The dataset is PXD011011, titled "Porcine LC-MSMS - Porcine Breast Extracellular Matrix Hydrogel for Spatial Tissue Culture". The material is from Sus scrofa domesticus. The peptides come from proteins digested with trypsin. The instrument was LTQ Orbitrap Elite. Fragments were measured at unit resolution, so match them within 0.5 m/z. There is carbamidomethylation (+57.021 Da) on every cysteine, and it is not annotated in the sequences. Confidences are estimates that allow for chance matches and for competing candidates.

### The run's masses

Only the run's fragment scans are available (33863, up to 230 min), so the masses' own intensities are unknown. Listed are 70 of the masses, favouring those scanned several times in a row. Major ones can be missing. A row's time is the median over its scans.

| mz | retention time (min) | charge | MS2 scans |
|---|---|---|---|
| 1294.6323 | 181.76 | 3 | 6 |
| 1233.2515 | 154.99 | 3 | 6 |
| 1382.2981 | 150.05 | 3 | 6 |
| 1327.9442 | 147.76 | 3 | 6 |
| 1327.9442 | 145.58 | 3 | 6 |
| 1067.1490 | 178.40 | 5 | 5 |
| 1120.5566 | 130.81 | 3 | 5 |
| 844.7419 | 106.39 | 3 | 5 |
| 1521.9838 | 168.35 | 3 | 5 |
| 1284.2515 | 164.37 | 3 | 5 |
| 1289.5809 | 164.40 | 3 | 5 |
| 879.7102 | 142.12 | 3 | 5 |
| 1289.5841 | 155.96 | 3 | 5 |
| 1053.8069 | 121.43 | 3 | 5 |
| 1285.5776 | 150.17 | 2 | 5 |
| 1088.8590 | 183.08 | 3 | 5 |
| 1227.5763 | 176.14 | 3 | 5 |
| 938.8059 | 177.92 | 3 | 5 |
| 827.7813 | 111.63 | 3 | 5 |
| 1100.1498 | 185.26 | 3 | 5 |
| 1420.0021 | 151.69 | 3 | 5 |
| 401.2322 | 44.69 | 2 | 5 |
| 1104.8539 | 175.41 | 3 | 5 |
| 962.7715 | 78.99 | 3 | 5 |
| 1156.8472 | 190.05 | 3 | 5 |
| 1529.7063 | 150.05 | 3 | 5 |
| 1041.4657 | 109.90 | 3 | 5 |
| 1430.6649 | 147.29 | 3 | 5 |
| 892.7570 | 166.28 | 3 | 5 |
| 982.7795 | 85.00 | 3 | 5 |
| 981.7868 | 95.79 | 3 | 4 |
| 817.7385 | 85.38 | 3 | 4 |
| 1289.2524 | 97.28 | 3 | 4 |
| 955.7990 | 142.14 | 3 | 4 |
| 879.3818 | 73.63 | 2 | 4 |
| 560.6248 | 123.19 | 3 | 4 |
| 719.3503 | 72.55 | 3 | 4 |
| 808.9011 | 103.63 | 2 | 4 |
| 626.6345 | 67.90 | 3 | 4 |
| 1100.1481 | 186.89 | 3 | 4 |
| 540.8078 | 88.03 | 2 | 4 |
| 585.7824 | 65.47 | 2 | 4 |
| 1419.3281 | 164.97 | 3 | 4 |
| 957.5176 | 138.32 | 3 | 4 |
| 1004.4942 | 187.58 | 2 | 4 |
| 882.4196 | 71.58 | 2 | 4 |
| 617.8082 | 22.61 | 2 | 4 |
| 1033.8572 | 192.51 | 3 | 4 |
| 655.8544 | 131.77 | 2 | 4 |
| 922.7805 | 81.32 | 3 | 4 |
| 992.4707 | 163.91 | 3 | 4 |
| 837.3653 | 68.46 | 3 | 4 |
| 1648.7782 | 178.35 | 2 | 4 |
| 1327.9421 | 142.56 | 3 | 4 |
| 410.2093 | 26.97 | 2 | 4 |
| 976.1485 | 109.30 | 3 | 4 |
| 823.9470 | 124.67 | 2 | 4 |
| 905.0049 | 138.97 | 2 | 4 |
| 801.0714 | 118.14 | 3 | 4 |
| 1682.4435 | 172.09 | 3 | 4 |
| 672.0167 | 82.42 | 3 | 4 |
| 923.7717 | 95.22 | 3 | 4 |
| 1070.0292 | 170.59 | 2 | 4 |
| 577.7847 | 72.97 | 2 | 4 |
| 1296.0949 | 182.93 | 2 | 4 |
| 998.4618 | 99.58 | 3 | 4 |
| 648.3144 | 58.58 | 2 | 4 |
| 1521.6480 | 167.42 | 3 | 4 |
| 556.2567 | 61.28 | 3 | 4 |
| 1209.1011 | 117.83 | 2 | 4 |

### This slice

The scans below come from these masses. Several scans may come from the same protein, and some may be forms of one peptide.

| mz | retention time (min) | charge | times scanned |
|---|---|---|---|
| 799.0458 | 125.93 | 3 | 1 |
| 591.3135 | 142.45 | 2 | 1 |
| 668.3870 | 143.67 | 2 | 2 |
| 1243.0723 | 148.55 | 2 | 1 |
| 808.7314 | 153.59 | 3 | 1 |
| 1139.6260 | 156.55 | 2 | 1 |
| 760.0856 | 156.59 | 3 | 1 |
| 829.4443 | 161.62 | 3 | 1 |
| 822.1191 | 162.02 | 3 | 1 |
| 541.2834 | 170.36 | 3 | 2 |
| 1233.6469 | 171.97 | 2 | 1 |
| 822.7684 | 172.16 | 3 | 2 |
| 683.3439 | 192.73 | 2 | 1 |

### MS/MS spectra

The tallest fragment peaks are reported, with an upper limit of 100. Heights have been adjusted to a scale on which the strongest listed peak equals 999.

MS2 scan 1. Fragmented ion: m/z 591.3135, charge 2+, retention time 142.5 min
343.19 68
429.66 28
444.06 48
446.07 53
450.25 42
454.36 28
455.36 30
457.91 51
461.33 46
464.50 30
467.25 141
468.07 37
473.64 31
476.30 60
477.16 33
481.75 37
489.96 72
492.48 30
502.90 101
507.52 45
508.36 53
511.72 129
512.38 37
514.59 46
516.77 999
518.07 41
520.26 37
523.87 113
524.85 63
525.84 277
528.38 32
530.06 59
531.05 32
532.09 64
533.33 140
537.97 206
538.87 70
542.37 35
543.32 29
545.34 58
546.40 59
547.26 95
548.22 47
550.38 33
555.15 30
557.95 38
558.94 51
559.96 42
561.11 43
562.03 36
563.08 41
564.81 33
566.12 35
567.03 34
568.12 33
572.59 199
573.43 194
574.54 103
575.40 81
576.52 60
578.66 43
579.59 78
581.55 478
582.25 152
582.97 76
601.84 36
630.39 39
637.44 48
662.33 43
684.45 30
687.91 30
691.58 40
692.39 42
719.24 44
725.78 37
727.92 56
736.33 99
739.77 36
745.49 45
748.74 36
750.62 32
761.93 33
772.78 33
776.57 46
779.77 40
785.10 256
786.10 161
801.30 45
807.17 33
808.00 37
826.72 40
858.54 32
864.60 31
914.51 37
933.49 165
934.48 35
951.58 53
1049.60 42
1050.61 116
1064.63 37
Peak labels: 545.34 -> y5; 582.25 -> p-H2O++; 692.39 -> y6; 736.33 -> b7; 933.49 -> b9-H2O; 1050.61 -> b10
Call: APASYFVQSVL
Posterior probability: 80%
From: Ig mu chain C region (A0A8D0WBN2), if the peptide is right

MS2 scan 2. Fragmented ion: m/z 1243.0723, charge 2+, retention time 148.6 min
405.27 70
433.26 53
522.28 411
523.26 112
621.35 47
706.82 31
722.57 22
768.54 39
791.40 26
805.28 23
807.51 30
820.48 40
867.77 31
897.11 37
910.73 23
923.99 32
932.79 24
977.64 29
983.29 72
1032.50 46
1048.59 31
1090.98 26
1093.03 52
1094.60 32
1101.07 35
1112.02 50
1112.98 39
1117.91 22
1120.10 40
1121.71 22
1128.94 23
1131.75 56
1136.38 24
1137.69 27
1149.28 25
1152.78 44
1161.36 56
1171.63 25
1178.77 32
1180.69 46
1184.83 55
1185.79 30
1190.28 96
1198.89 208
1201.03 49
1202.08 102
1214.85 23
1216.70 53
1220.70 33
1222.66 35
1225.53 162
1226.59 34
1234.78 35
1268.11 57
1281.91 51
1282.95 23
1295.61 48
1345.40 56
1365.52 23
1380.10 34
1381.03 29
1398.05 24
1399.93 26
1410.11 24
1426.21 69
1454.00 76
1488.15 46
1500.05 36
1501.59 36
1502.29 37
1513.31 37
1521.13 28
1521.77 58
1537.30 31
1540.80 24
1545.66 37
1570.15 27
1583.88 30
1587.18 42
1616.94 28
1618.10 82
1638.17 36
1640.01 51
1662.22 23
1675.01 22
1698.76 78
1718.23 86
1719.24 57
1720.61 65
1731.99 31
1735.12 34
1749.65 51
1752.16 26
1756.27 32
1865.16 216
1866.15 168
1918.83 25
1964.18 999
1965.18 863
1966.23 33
Peak labels: 522.28 -> y5; 523.26 -> y5 iso1; 768.54 -> y7; 1152.78 -> b10; 1198.89 -> b21++; 1281.91 -> b11; 1282.95 -> b11 iso1; 1454.00 -> b13; 1616.94 -> b14; 1675.01 -> y15; 1718.23 -> b15; 1719.24 -> b15 iso1; 1865.16 -> b16; 1866.15 -> b16 iso1; 1964.18 -> b17; 1965.18 -> b17 iso1
Call: LVIDDVRPEDEGDYTFVPDGYA
Posterior probability: 85%
From: Myosin-binding protein C, fast-type (MYBPC2, A0A5G2QJC1)

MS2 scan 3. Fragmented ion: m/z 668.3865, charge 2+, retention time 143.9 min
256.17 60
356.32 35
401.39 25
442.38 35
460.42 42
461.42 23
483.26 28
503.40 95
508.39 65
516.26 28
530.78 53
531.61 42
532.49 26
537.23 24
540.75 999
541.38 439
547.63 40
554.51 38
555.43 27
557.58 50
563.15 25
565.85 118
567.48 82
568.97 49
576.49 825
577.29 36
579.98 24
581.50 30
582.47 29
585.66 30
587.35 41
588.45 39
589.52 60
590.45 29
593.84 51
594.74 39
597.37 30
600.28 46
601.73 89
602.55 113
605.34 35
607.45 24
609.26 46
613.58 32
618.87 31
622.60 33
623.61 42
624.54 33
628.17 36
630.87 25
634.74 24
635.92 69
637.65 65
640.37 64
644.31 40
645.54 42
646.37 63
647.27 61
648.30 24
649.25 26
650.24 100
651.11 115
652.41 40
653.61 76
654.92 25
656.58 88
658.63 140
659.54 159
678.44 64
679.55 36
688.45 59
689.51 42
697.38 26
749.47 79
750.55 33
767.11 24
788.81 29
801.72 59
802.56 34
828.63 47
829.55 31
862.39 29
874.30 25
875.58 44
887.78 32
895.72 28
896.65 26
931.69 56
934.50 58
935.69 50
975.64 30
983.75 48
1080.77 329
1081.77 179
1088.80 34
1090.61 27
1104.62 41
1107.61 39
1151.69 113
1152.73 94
Peak labels: 256.17 -> b3; 508.39 -> y4; 540.75 -> y10++; 567.48 -> y11-H2O++; 576.49 -> y11++; 587.35 -> b6; 640.37 -> b7-H2O; 659.54 -> p-H2O++; 678.44 -> y6; 679.55 -> y6 iso1; 697.38 -> b8-H2O; 749.47 -> y7; 750.55 -> y7 iso1; 975.64 -> b10; 1080.77 -> y10; 1081.77 -> y10 iso1; 1151.69 -> y11; 1152.73 -> y11 iso1
Call: AIAPSFAGIFLTK
Posterior probability: 99%
From: Ig mu chain C region (A0A8D0WBN2)

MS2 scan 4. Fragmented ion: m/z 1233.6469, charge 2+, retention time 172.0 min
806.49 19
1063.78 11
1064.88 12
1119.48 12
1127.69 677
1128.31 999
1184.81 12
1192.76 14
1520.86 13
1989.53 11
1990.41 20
Peak labels: 806.49 -> y7; 1063.78 -> y9; 1127.69 -> y20++; 1192.76 -> y10
Call: VLPPAPEELSLQEWASVTCLVK
Posterior probability: 60%
From: Ig mu chain C region (A0A8D0WBN2), if the peptide is right

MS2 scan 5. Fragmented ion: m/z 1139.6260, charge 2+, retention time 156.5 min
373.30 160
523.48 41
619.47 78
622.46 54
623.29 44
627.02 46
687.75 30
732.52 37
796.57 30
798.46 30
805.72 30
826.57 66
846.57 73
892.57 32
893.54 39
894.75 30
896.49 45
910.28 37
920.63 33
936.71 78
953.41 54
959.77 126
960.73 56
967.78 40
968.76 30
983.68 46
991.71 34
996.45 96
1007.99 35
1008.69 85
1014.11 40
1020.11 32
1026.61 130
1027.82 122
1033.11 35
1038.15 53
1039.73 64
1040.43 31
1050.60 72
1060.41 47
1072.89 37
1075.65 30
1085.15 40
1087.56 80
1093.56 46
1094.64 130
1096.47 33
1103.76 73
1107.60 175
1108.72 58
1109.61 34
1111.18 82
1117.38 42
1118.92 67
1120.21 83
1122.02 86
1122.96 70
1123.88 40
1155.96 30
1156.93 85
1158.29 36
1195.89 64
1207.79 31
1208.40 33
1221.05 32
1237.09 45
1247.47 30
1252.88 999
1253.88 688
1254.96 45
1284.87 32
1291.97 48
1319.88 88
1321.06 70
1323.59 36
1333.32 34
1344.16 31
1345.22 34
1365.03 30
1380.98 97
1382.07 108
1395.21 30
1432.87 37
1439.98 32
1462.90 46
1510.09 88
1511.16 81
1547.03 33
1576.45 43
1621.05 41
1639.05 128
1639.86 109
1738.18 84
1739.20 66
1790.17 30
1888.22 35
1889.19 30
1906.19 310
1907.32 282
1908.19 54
Peak labels: 373.30 -> y3; 523.48 -> b6-H2O; 619.47 -> y5; 622.46 -> b7-H2O; 627.02 -> y11++; 732.52 -> y6; 846.57 -> y7; 959.77 -> y8; 960.73 -> y8 iso1; 967.78 -> y17++; 996.45 -> y18++; 1008.69 -> b10-H2O; 1026.61 -> b10; 1039.73 -> y19++; 1155.96 -> y10; 1252.88 -> y11; 1253.88 -> y11 iso1; 1319.88 -> b13; 1321.06 -> b13 iso1; 1380.98 -> y12; 1432.87 -> b14; 1510.09 -> y13; 1511.16 -> y13 iso1; 1547.03 -> b15; 1621.05 -> y14-H2O; 1639.05 -> y14; 1639.86 -> y14 iso1; 1738.18 -> y15; 1739.20 -> y15 iso1; 1790.17 -> b17-NH3; 1888.22 -> b18-H2O; 1906.19 -> b18; 1907.32 -> b18 iso1
Call: SISGPVVEEQPPVLNIFVPTR
Posterior probability: 99%
From: Ig mu chain C region (A0A8D0WBN2)

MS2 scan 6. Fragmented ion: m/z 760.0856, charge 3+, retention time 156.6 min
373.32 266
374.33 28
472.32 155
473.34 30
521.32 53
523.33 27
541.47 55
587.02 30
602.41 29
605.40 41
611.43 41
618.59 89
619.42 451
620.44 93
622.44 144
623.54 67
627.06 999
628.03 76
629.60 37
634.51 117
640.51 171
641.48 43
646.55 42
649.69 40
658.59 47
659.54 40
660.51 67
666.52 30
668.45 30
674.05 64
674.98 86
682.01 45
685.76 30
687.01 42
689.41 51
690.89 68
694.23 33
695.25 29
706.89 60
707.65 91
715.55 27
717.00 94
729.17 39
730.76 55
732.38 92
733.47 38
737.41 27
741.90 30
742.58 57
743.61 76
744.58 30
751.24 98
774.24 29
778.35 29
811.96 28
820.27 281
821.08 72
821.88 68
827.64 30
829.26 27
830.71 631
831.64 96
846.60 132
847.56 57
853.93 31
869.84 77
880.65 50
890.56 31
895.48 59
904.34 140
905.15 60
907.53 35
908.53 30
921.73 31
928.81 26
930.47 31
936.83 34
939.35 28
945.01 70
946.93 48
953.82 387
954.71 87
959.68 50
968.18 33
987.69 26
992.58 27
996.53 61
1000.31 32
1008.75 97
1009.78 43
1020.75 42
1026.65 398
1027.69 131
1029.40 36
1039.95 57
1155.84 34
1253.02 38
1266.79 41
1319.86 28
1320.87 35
Same neutral mass as scan 5, in a different charge state and at about the same time. The peaks in common include scan 5's b13, y3, y5, y6, y7, y8, y10 and y11++.
Peak labels: 373.32 -> y3; 374.33 -> y3 iso1; 472.32 -> y4; 473.34 -> y4 iso1; 541.47 -> b6; 619.42 -> y5; 620.44 -> y5 iso1; 622.44 -> b7-H2O; 623.54 -> b7-H2O iso1; 627.06 -> y11++; 640.51 -> b7; 641.48 -> b7 iso1; 717.00 -> b14++; 732.38 -> y6; 733.47 -> y6 iso1; 820.27 -> y14++; 830.71 -> b16++; 846.60 -> y7; 847.56 -> y7 iso1; 904.34 -> b17++; 953.82 -> b18++; 959.68 -> y8; 1026.65 -> b10; 1027.69 -> b10 iso1; 1155.84 -> y10; 1319.86 -> b13
Call: SISGPVVEEQPPVLNIFVPTR
Posterior probability: 99%
From: Ig mu chain C region (A0A8D0WBN2)

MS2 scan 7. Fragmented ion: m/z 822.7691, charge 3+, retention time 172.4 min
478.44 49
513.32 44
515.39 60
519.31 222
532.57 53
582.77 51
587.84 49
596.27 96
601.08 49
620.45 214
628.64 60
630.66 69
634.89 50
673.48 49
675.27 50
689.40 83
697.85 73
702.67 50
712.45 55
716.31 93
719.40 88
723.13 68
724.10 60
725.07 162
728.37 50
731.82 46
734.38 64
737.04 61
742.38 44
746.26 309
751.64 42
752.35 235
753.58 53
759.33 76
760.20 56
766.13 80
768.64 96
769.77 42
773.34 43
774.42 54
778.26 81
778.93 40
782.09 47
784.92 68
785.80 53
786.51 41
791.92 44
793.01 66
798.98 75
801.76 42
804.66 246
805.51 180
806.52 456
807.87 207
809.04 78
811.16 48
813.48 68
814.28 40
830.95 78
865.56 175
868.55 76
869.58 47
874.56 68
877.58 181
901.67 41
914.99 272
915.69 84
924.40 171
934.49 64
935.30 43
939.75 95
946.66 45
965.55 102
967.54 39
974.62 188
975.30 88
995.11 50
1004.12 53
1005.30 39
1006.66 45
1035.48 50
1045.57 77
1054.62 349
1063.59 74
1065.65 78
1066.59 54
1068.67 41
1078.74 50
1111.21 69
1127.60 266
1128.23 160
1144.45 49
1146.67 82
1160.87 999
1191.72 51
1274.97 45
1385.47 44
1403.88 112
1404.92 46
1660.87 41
Peak labels: 478.44 -> b5; 519.31 -> y4; 620.45 -> y5; 719.40 -> y6; 806.52 -> y7; 865.56 -> b16-H2O++; 874.56 -> b16++; 877.58 -> y8; 914.99 -> b17-H2O++; 924.40 -> b17++; 965.55 -> b18-H2O++; 974.62 -> b18++; 995.11 -> y17++; 1054.62 -> b19++; 1063.59 -> y9; 1111.21 -> b20++; 1127.60 -> y20++; 1146.67 -> b11; 1160.87 -> b21++; 1403.88 -> b13; 1404.92 -> b13 iso1; 1660.87 -> b15
Call: VLPPAPEELSLQEWASVTCLVK
Posterior probability: 99%
From: Ig mu chain C region (A0A8D0WBN2)

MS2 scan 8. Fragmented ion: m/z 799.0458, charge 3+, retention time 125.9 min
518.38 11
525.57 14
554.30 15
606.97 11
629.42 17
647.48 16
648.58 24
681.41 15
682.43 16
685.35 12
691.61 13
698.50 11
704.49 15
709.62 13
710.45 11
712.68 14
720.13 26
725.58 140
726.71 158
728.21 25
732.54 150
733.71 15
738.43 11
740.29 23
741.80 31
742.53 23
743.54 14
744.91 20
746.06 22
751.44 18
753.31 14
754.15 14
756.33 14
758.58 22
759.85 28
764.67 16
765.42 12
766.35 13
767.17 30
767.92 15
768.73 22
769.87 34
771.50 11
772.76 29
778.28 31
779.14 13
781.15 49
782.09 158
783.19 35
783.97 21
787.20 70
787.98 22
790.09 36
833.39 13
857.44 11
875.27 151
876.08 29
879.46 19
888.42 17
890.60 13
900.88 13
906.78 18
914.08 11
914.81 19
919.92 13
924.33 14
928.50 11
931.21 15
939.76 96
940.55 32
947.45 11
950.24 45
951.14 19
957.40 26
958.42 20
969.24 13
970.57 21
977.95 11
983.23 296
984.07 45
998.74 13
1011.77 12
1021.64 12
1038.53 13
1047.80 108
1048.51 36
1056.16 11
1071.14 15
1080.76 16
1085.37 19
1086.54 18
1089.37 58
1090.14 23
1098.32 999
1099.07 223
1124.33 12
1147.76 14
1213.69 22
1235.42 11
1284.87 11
Peak labels: 725.58 -> y12++; 726.71 -> y18-H2O+++ or y18-NH3+++; 732.54 -> y18+++; 782.09 -> y13++; 875.27 -> y14++; 939.76 -> y15++; 983.23 -> y16++ or b17-H2O++; 1047.80 -> y17++ or b18-H2O++; 1048.51 -> y8; 1098.32 -> y18++
Call: TVTESEWLSQSVFTCQVEHK
Posterior probability: 99%
From: Ig mu chain C region (A0A8D0WBN2)

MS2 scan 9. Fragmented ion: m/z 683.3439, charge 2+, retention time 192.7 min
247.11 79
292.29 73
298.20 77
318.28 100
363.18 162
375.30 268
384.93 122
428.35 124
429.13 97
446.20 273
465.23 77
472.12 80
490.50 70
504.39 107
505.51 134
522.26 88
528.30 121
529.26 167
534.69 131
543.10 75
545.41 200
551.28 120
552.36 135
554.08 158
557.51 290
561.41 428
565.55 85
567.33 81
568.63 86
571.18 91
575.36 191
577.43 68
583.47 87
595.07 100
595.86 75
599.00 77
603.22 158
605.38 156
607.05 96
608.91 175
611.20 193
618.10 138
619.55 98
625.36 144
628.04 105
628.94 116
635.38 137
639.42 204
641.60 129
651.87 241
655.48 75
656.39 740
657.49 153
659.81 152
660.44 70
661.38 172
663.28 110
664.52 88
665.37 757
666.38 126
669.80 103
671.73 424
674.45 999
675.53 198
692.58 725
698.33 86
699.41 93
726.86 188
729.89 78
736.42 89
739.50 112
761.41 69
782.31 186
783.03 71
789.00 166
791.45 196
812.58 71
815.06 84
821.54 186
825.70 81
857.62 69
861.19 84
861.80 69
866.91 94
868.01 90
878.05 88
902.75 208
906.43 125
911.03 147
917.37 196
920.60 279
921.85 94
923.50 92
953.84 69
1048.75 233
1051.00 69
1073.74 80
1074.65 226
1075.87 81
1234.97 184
Peak labels: 292.29 -> b3; 318.28 -> y2; 428.35 -> y3-H2O; 545.41 -> y4; 575.36 -> b6; 656.39 -> b7-H2O; 657.49 -> b7-H2O iso1; 692.58 -> y5; 791.45 -> y6; 821.54 -> b8; 920.60 -> b9; 1074.65 -> y9
Call: GFSPADVFVQWL
Posterior probability: 99%
From: Ig mu chain C region (A0A8D0WBN2)

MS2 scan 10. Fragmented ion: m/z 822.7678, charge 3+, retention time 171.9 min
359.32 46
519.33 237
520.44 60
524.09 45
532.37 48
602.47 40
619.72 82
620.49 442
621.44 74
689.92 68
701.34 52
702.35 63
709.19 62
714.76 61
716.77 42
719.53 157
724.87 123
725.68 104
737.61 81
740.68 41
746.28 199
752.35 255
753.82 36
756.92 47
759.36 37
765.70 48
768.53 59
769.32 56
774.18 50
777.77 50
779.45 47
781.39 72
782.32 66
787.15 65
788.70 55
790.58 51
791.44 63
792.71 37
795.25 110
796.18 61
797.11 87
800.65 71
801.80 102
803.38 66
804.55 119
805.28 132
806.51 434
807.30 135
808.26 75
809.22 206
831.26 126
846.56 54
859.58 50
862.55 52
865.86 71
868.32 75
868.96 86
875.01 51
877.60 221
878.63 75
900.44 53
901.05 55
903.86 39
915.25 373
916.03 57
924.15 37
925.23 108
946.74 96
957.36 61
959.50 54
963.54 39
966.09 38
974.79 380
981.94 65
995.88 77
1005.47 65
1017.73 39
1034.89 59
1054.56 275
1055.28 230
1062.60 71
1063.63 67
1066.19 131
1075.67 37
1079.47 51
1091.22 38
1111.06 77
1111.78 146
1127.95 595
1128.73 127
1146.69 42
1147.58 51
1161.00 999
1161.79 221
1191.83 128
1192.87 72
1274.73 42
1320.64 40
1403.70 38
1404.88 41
Same precursor as scan 7. Shared peaks include that scan's b19++, b21++, y4, y5, y6, y7, y8 and y20++.
Peak labels: 359.32 -> y3; 519.33 -> y4; 520.44 -> y4 iso1; 602.47 -> y5-H2O; 620.49 -> y5; 621.44 -> y5 iso1; 719.53 -> y6; 806.51 -> y7; 831.26 -> b15++; 859.58 -> y8-H2O; 877.60 -> y8; 878.63 -> y8 iso1; 915.25 -> b17-H2O++; 946.74 -> y16++ or b9; 974.79 -> b18++; 1054.56 -> b19++; 1127.95 -> y20++; 1146.69 -> b11; 1161.00 -> b21++; 1274.73 -> b12
Call: VLPPAPEELSLQEWASVTCLVK
Posterior probability: 99%
From: Ig mu chain C region (A0A8D0WBN2)

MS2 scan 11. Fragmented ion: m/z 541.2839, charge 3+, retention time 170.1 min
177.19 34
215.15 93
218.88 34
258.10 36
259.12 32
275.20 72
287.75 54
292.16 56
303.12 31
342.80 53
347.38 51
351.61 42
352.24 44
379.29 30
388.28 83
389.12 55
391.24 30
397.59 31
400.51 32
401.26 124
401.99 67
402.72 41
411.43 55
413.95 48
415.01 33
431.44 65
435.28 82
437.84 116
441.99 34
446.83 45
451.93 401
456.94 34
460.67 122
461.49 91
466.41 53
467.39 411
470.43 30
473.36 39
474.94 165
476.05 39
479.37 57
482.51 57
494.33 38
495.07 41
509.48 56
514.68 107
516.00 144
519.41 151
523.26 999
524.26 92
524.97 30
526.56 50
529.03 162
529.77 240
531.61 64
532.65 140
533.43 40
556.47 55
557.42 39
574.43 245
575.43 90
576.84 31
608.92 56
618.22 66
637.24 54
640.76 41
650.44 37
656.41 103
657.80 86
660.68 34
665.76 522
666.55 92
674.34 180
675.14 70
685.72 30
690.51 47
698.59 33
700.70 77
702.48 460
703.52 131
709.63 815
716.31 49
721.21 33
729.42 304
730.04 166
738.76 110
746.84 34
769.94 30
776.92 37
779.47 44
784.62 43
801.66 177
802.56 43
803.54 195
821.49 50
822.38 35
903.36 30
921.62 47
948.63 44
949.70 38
Compared with scan 9, the neutral mass is about 256.16 Da heavier. The peaks in common include scan 9's b3 and b8. Moved by the same mass: that scan's y2 to 574.43 (y4 here), y4 to 801.66 (y6 here), y5 to 948.63 (y7 here).
Peak labels: 177.19 -> a2; 275.20 -> y2; 292.16 -> b3; 388.28 -> y3; 401.26 -> y6++; 451.93 -> b9-H2O++; 460.67 -> b9++; 474.94 -> y7++; 516.00 -> b10-H2O++ or y8-NH3++; 574.43 -> y4; 656.41 -> b7-H2O; 665.76 -> y11++ or b12-H2O++; 674.34 -> b7 or b12++; 702.48 -> y5; 703.52 -> y5 iso1; 709.63 -> y12++; 729.42 -> b13-H2O++; 738.76 -> b13++; 801.66 -> y6; 802.56 -> y6 iso1; 803.54 -> b8-H2O; 821.49 -> b8; 948.63 -> y7
Call: GFSPADVFVQWLQK
Posterior probability: 99%
From: Ig mu chain C region (A0A8D0WBN2)

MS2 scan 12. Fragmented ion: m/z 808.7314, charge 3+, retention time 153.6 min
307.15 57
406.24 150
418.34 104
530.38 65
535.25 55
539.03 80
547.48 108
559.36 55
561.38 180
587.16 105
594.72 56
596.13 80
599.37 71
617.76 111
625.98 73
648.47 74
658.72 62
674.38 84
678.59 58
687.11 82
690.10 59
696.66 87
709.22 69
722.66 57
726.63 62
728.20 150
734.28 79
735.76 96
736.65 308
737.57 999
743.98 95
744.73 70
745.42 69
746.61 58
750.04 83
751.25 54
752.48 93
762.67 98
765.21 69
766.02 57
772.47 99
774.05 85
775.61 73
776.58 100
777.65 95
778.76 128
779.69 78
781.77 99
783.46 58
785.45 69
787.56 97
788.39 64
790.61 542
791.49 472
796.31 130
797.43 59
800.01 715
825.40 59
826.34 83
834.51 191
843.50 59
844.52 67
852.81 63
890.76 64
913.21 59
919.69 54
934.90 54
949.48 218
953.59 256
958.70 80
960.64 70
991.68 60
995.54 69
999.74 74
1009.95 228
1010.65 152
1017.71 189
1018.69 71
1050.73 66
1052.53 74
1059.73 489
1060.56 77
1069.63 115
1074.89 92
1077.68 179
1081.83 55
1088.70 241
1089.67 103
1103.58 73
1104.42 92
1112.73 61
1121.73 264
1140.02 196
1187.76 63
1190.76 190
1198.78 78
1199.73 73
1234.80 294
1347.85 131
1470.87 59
Peak labels: 406.24 -> y3; 561.38 -> b9++; 596.13 -> y10++; 648.47 -> y5; 674.38 -> b11++; 796.31 -> b13++; 834.51 -> y7; 844.52 -> b7; 919.69 -> y15++; 949.48 -> y8; 953.59 -> b16++; 958.70 -> b8; 999.74 -> y16++; 1059.73 -> b18++; 1077.68 -> y9; 1112.73 -> y18++; 1121.73 -> b9; 1140.02 -> b19++; 1190.76 -> y10; 1234.80 -> b10; 1347.85 -> b11
Call: ISILCQENYIIQDGEEIVCK
Posterior probability: 99%
From: Complement factor H (CFH, A0A8D0X6H7)

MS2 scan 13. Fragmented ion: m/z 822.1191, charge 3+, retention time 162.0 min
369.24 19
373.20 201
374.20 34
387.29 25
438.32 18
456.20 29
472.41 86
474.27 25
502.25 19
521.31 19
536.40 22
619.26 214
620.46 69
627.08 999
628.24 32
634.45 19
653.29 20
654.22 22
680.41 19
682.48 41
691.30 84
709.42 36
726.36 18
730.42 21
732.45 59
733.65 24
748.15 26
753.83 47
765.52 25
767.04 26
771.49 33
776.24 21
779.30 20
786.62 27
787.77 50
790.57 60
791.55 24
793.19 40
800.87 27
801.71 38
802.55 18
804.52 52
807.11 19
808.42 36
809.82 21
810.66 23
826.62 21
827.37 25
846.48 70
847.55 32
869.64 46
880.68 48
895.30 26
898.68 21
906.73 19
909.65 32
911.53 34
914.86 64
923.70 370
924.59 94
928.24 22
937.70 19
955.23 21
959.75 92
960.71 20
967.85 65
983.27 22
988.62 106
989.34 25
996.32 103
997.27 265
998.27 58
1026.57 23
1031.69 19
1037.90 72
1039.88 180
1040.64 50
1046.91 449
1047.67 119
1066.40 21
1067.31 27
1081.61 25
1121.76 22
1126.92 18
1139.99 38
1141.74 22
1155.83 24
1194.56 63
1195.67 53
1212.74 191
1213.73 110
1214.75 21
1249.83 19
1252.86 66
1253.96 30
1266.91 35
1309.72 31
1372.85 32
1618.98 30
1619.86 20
Relative to scan 5, this peptide measures about 186.10 Da heavier. Recurring here: that scan's y7, y8, y10, y11, y11++, y17++, y18++ and y19++. Shifted by that mass: that scan's b10 to 1212.74 (b12 here), b14 to 1618.98 (b16 here).
Peak labels: 373.20 -> y3; 374.20 -> y3 iso1; 387.29 -> b4; 472.41 -> y4; 474.27 -> b5; 619.26 -> y5; 627.08 -> y11++; 691.30 -> y12++; 709.42 -> b8-H2O; 732.45 -> y6; 733.65 -> y6 iso1; 826.62 -> b9; 846.48 -> y7; 847.55 -> y7 iso1; 869.64 -> y15++; 923.70 -> b18++; 959.75 -> y8; 960.71 -> y8 iso1; 967.85 -> y17++; 996.32 -> y18++; 997.27 -> b19++; 1039.88 -> y19++; 1046.91 -> b20++; 1155.83 -> y10; 1212.74 -> b12; 1213.73 -> b12 iso1; 1252.86 -> y11; 1253.96 -> y11 iso1; 1309.72 -> b13; 1618.98 -> b16; 1619.86 -> b16 iso1
Call: SVSISGPVVEEQPPVLNIFVPTR
Posterior probability: 99%
From: Ig mu chain C region (A0A8D0WBN2)

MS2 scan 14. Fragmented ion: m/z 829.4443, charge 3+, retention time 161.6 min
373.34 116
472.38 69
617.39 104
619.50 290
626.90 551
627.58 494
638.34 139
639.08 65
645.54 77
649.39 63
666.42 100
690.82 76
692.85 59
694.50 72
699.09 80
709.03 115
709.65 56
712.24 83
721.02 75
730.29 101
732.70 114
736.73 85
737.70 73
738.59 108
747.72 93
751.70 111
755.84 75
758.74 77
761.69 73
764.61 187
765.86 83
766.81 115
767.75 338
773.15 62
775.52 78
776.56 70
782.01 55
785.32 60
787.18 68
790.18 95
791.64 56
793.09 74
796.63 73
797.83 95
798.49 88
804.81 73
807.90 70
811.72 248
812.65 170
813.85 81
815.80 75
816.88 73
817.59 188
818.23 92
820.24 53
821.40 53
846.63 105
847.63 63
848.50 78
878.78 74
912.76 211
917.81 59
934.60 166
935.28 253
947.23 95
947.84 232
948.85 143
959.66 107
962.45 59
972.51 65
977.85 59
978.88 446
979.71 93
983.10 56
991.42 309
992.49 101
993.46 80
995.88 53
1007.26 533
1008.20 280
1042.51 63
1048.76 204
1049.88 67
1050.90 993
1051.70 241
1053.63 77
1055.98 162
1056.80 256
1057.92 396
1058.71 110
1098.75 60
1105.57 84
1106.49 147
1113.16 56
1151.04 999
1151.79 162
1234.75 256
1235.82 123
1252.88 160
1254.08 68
Peak labels: no ion series assigned
Call: no reliable match

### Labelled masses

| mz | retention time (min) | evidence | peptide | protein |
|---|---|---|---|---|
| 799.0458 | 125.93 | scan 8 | TVTESEWLSQSVFTCQVEHK | Ig mu chain C region (A0A8D0WBN2) |
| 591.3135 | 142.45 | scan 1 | APASYFVQSVL (uncertain) | Ig mu chain C region (A0A8D0WBN2), if the peptide is right |
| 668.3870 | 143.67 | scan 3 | AIAPSFAGIFLTK | Ig mu chain C region (A0A8D0WBN2) |
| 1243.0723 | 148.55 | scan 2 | LVIDDVRPEDEGDYTFVPDGYA | MYBPC2 |
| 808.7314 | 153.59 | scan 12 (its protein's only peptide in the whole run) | ISILCQENYIIQDGEEIVCK | CFH (rests on one peptide) |
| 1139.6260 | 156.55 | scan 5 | SISGPVVEEQPPVLNIFVPTR | Ig mu chain C region (A0A8D0WBN2) |
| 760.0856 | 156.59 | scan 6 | SISGPVVEEQPPVLNIFVPTR | Ig mu chain C region (A0A8D0WBN2) |
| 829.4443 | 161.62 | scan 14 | not assigned | - |
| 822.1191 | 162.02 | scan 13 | SVSISGPVVEEQPPVLNIFVPTR | Ig mu chain C region (A0A8D0WBN2) |
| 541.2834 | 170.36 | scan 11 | GFSPADVFVQWLQK | Ig mu chain C region (A0A8D0WBN2) |
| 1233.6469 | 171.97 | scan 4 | VLPPAPEELSLQEWASVTCLVK (uncertain) | Ig mu chain C region (A0A8D0WBN2), if the peptide is right |
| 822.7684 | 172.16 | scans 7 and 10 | VLPPAPEELSLQEWASVTCLVK | Ig mu chain C region (A0A8D0WBN2) |
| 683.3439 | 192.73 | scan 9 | GFSPADVFVQWL | Ig mu chain C region (A0A8D0WBN2) |

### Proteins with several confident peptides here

- Scans 3, 5, 6, 7, 8, 9, 10, 11 and 13: 7 peptides of Ig mu chain C region (A0A8D0WBN2). These scans cover residues 285-307, 369-388, 412-424 and 519-554 of its 662 residues. Scans 1 and 4 may belong here too.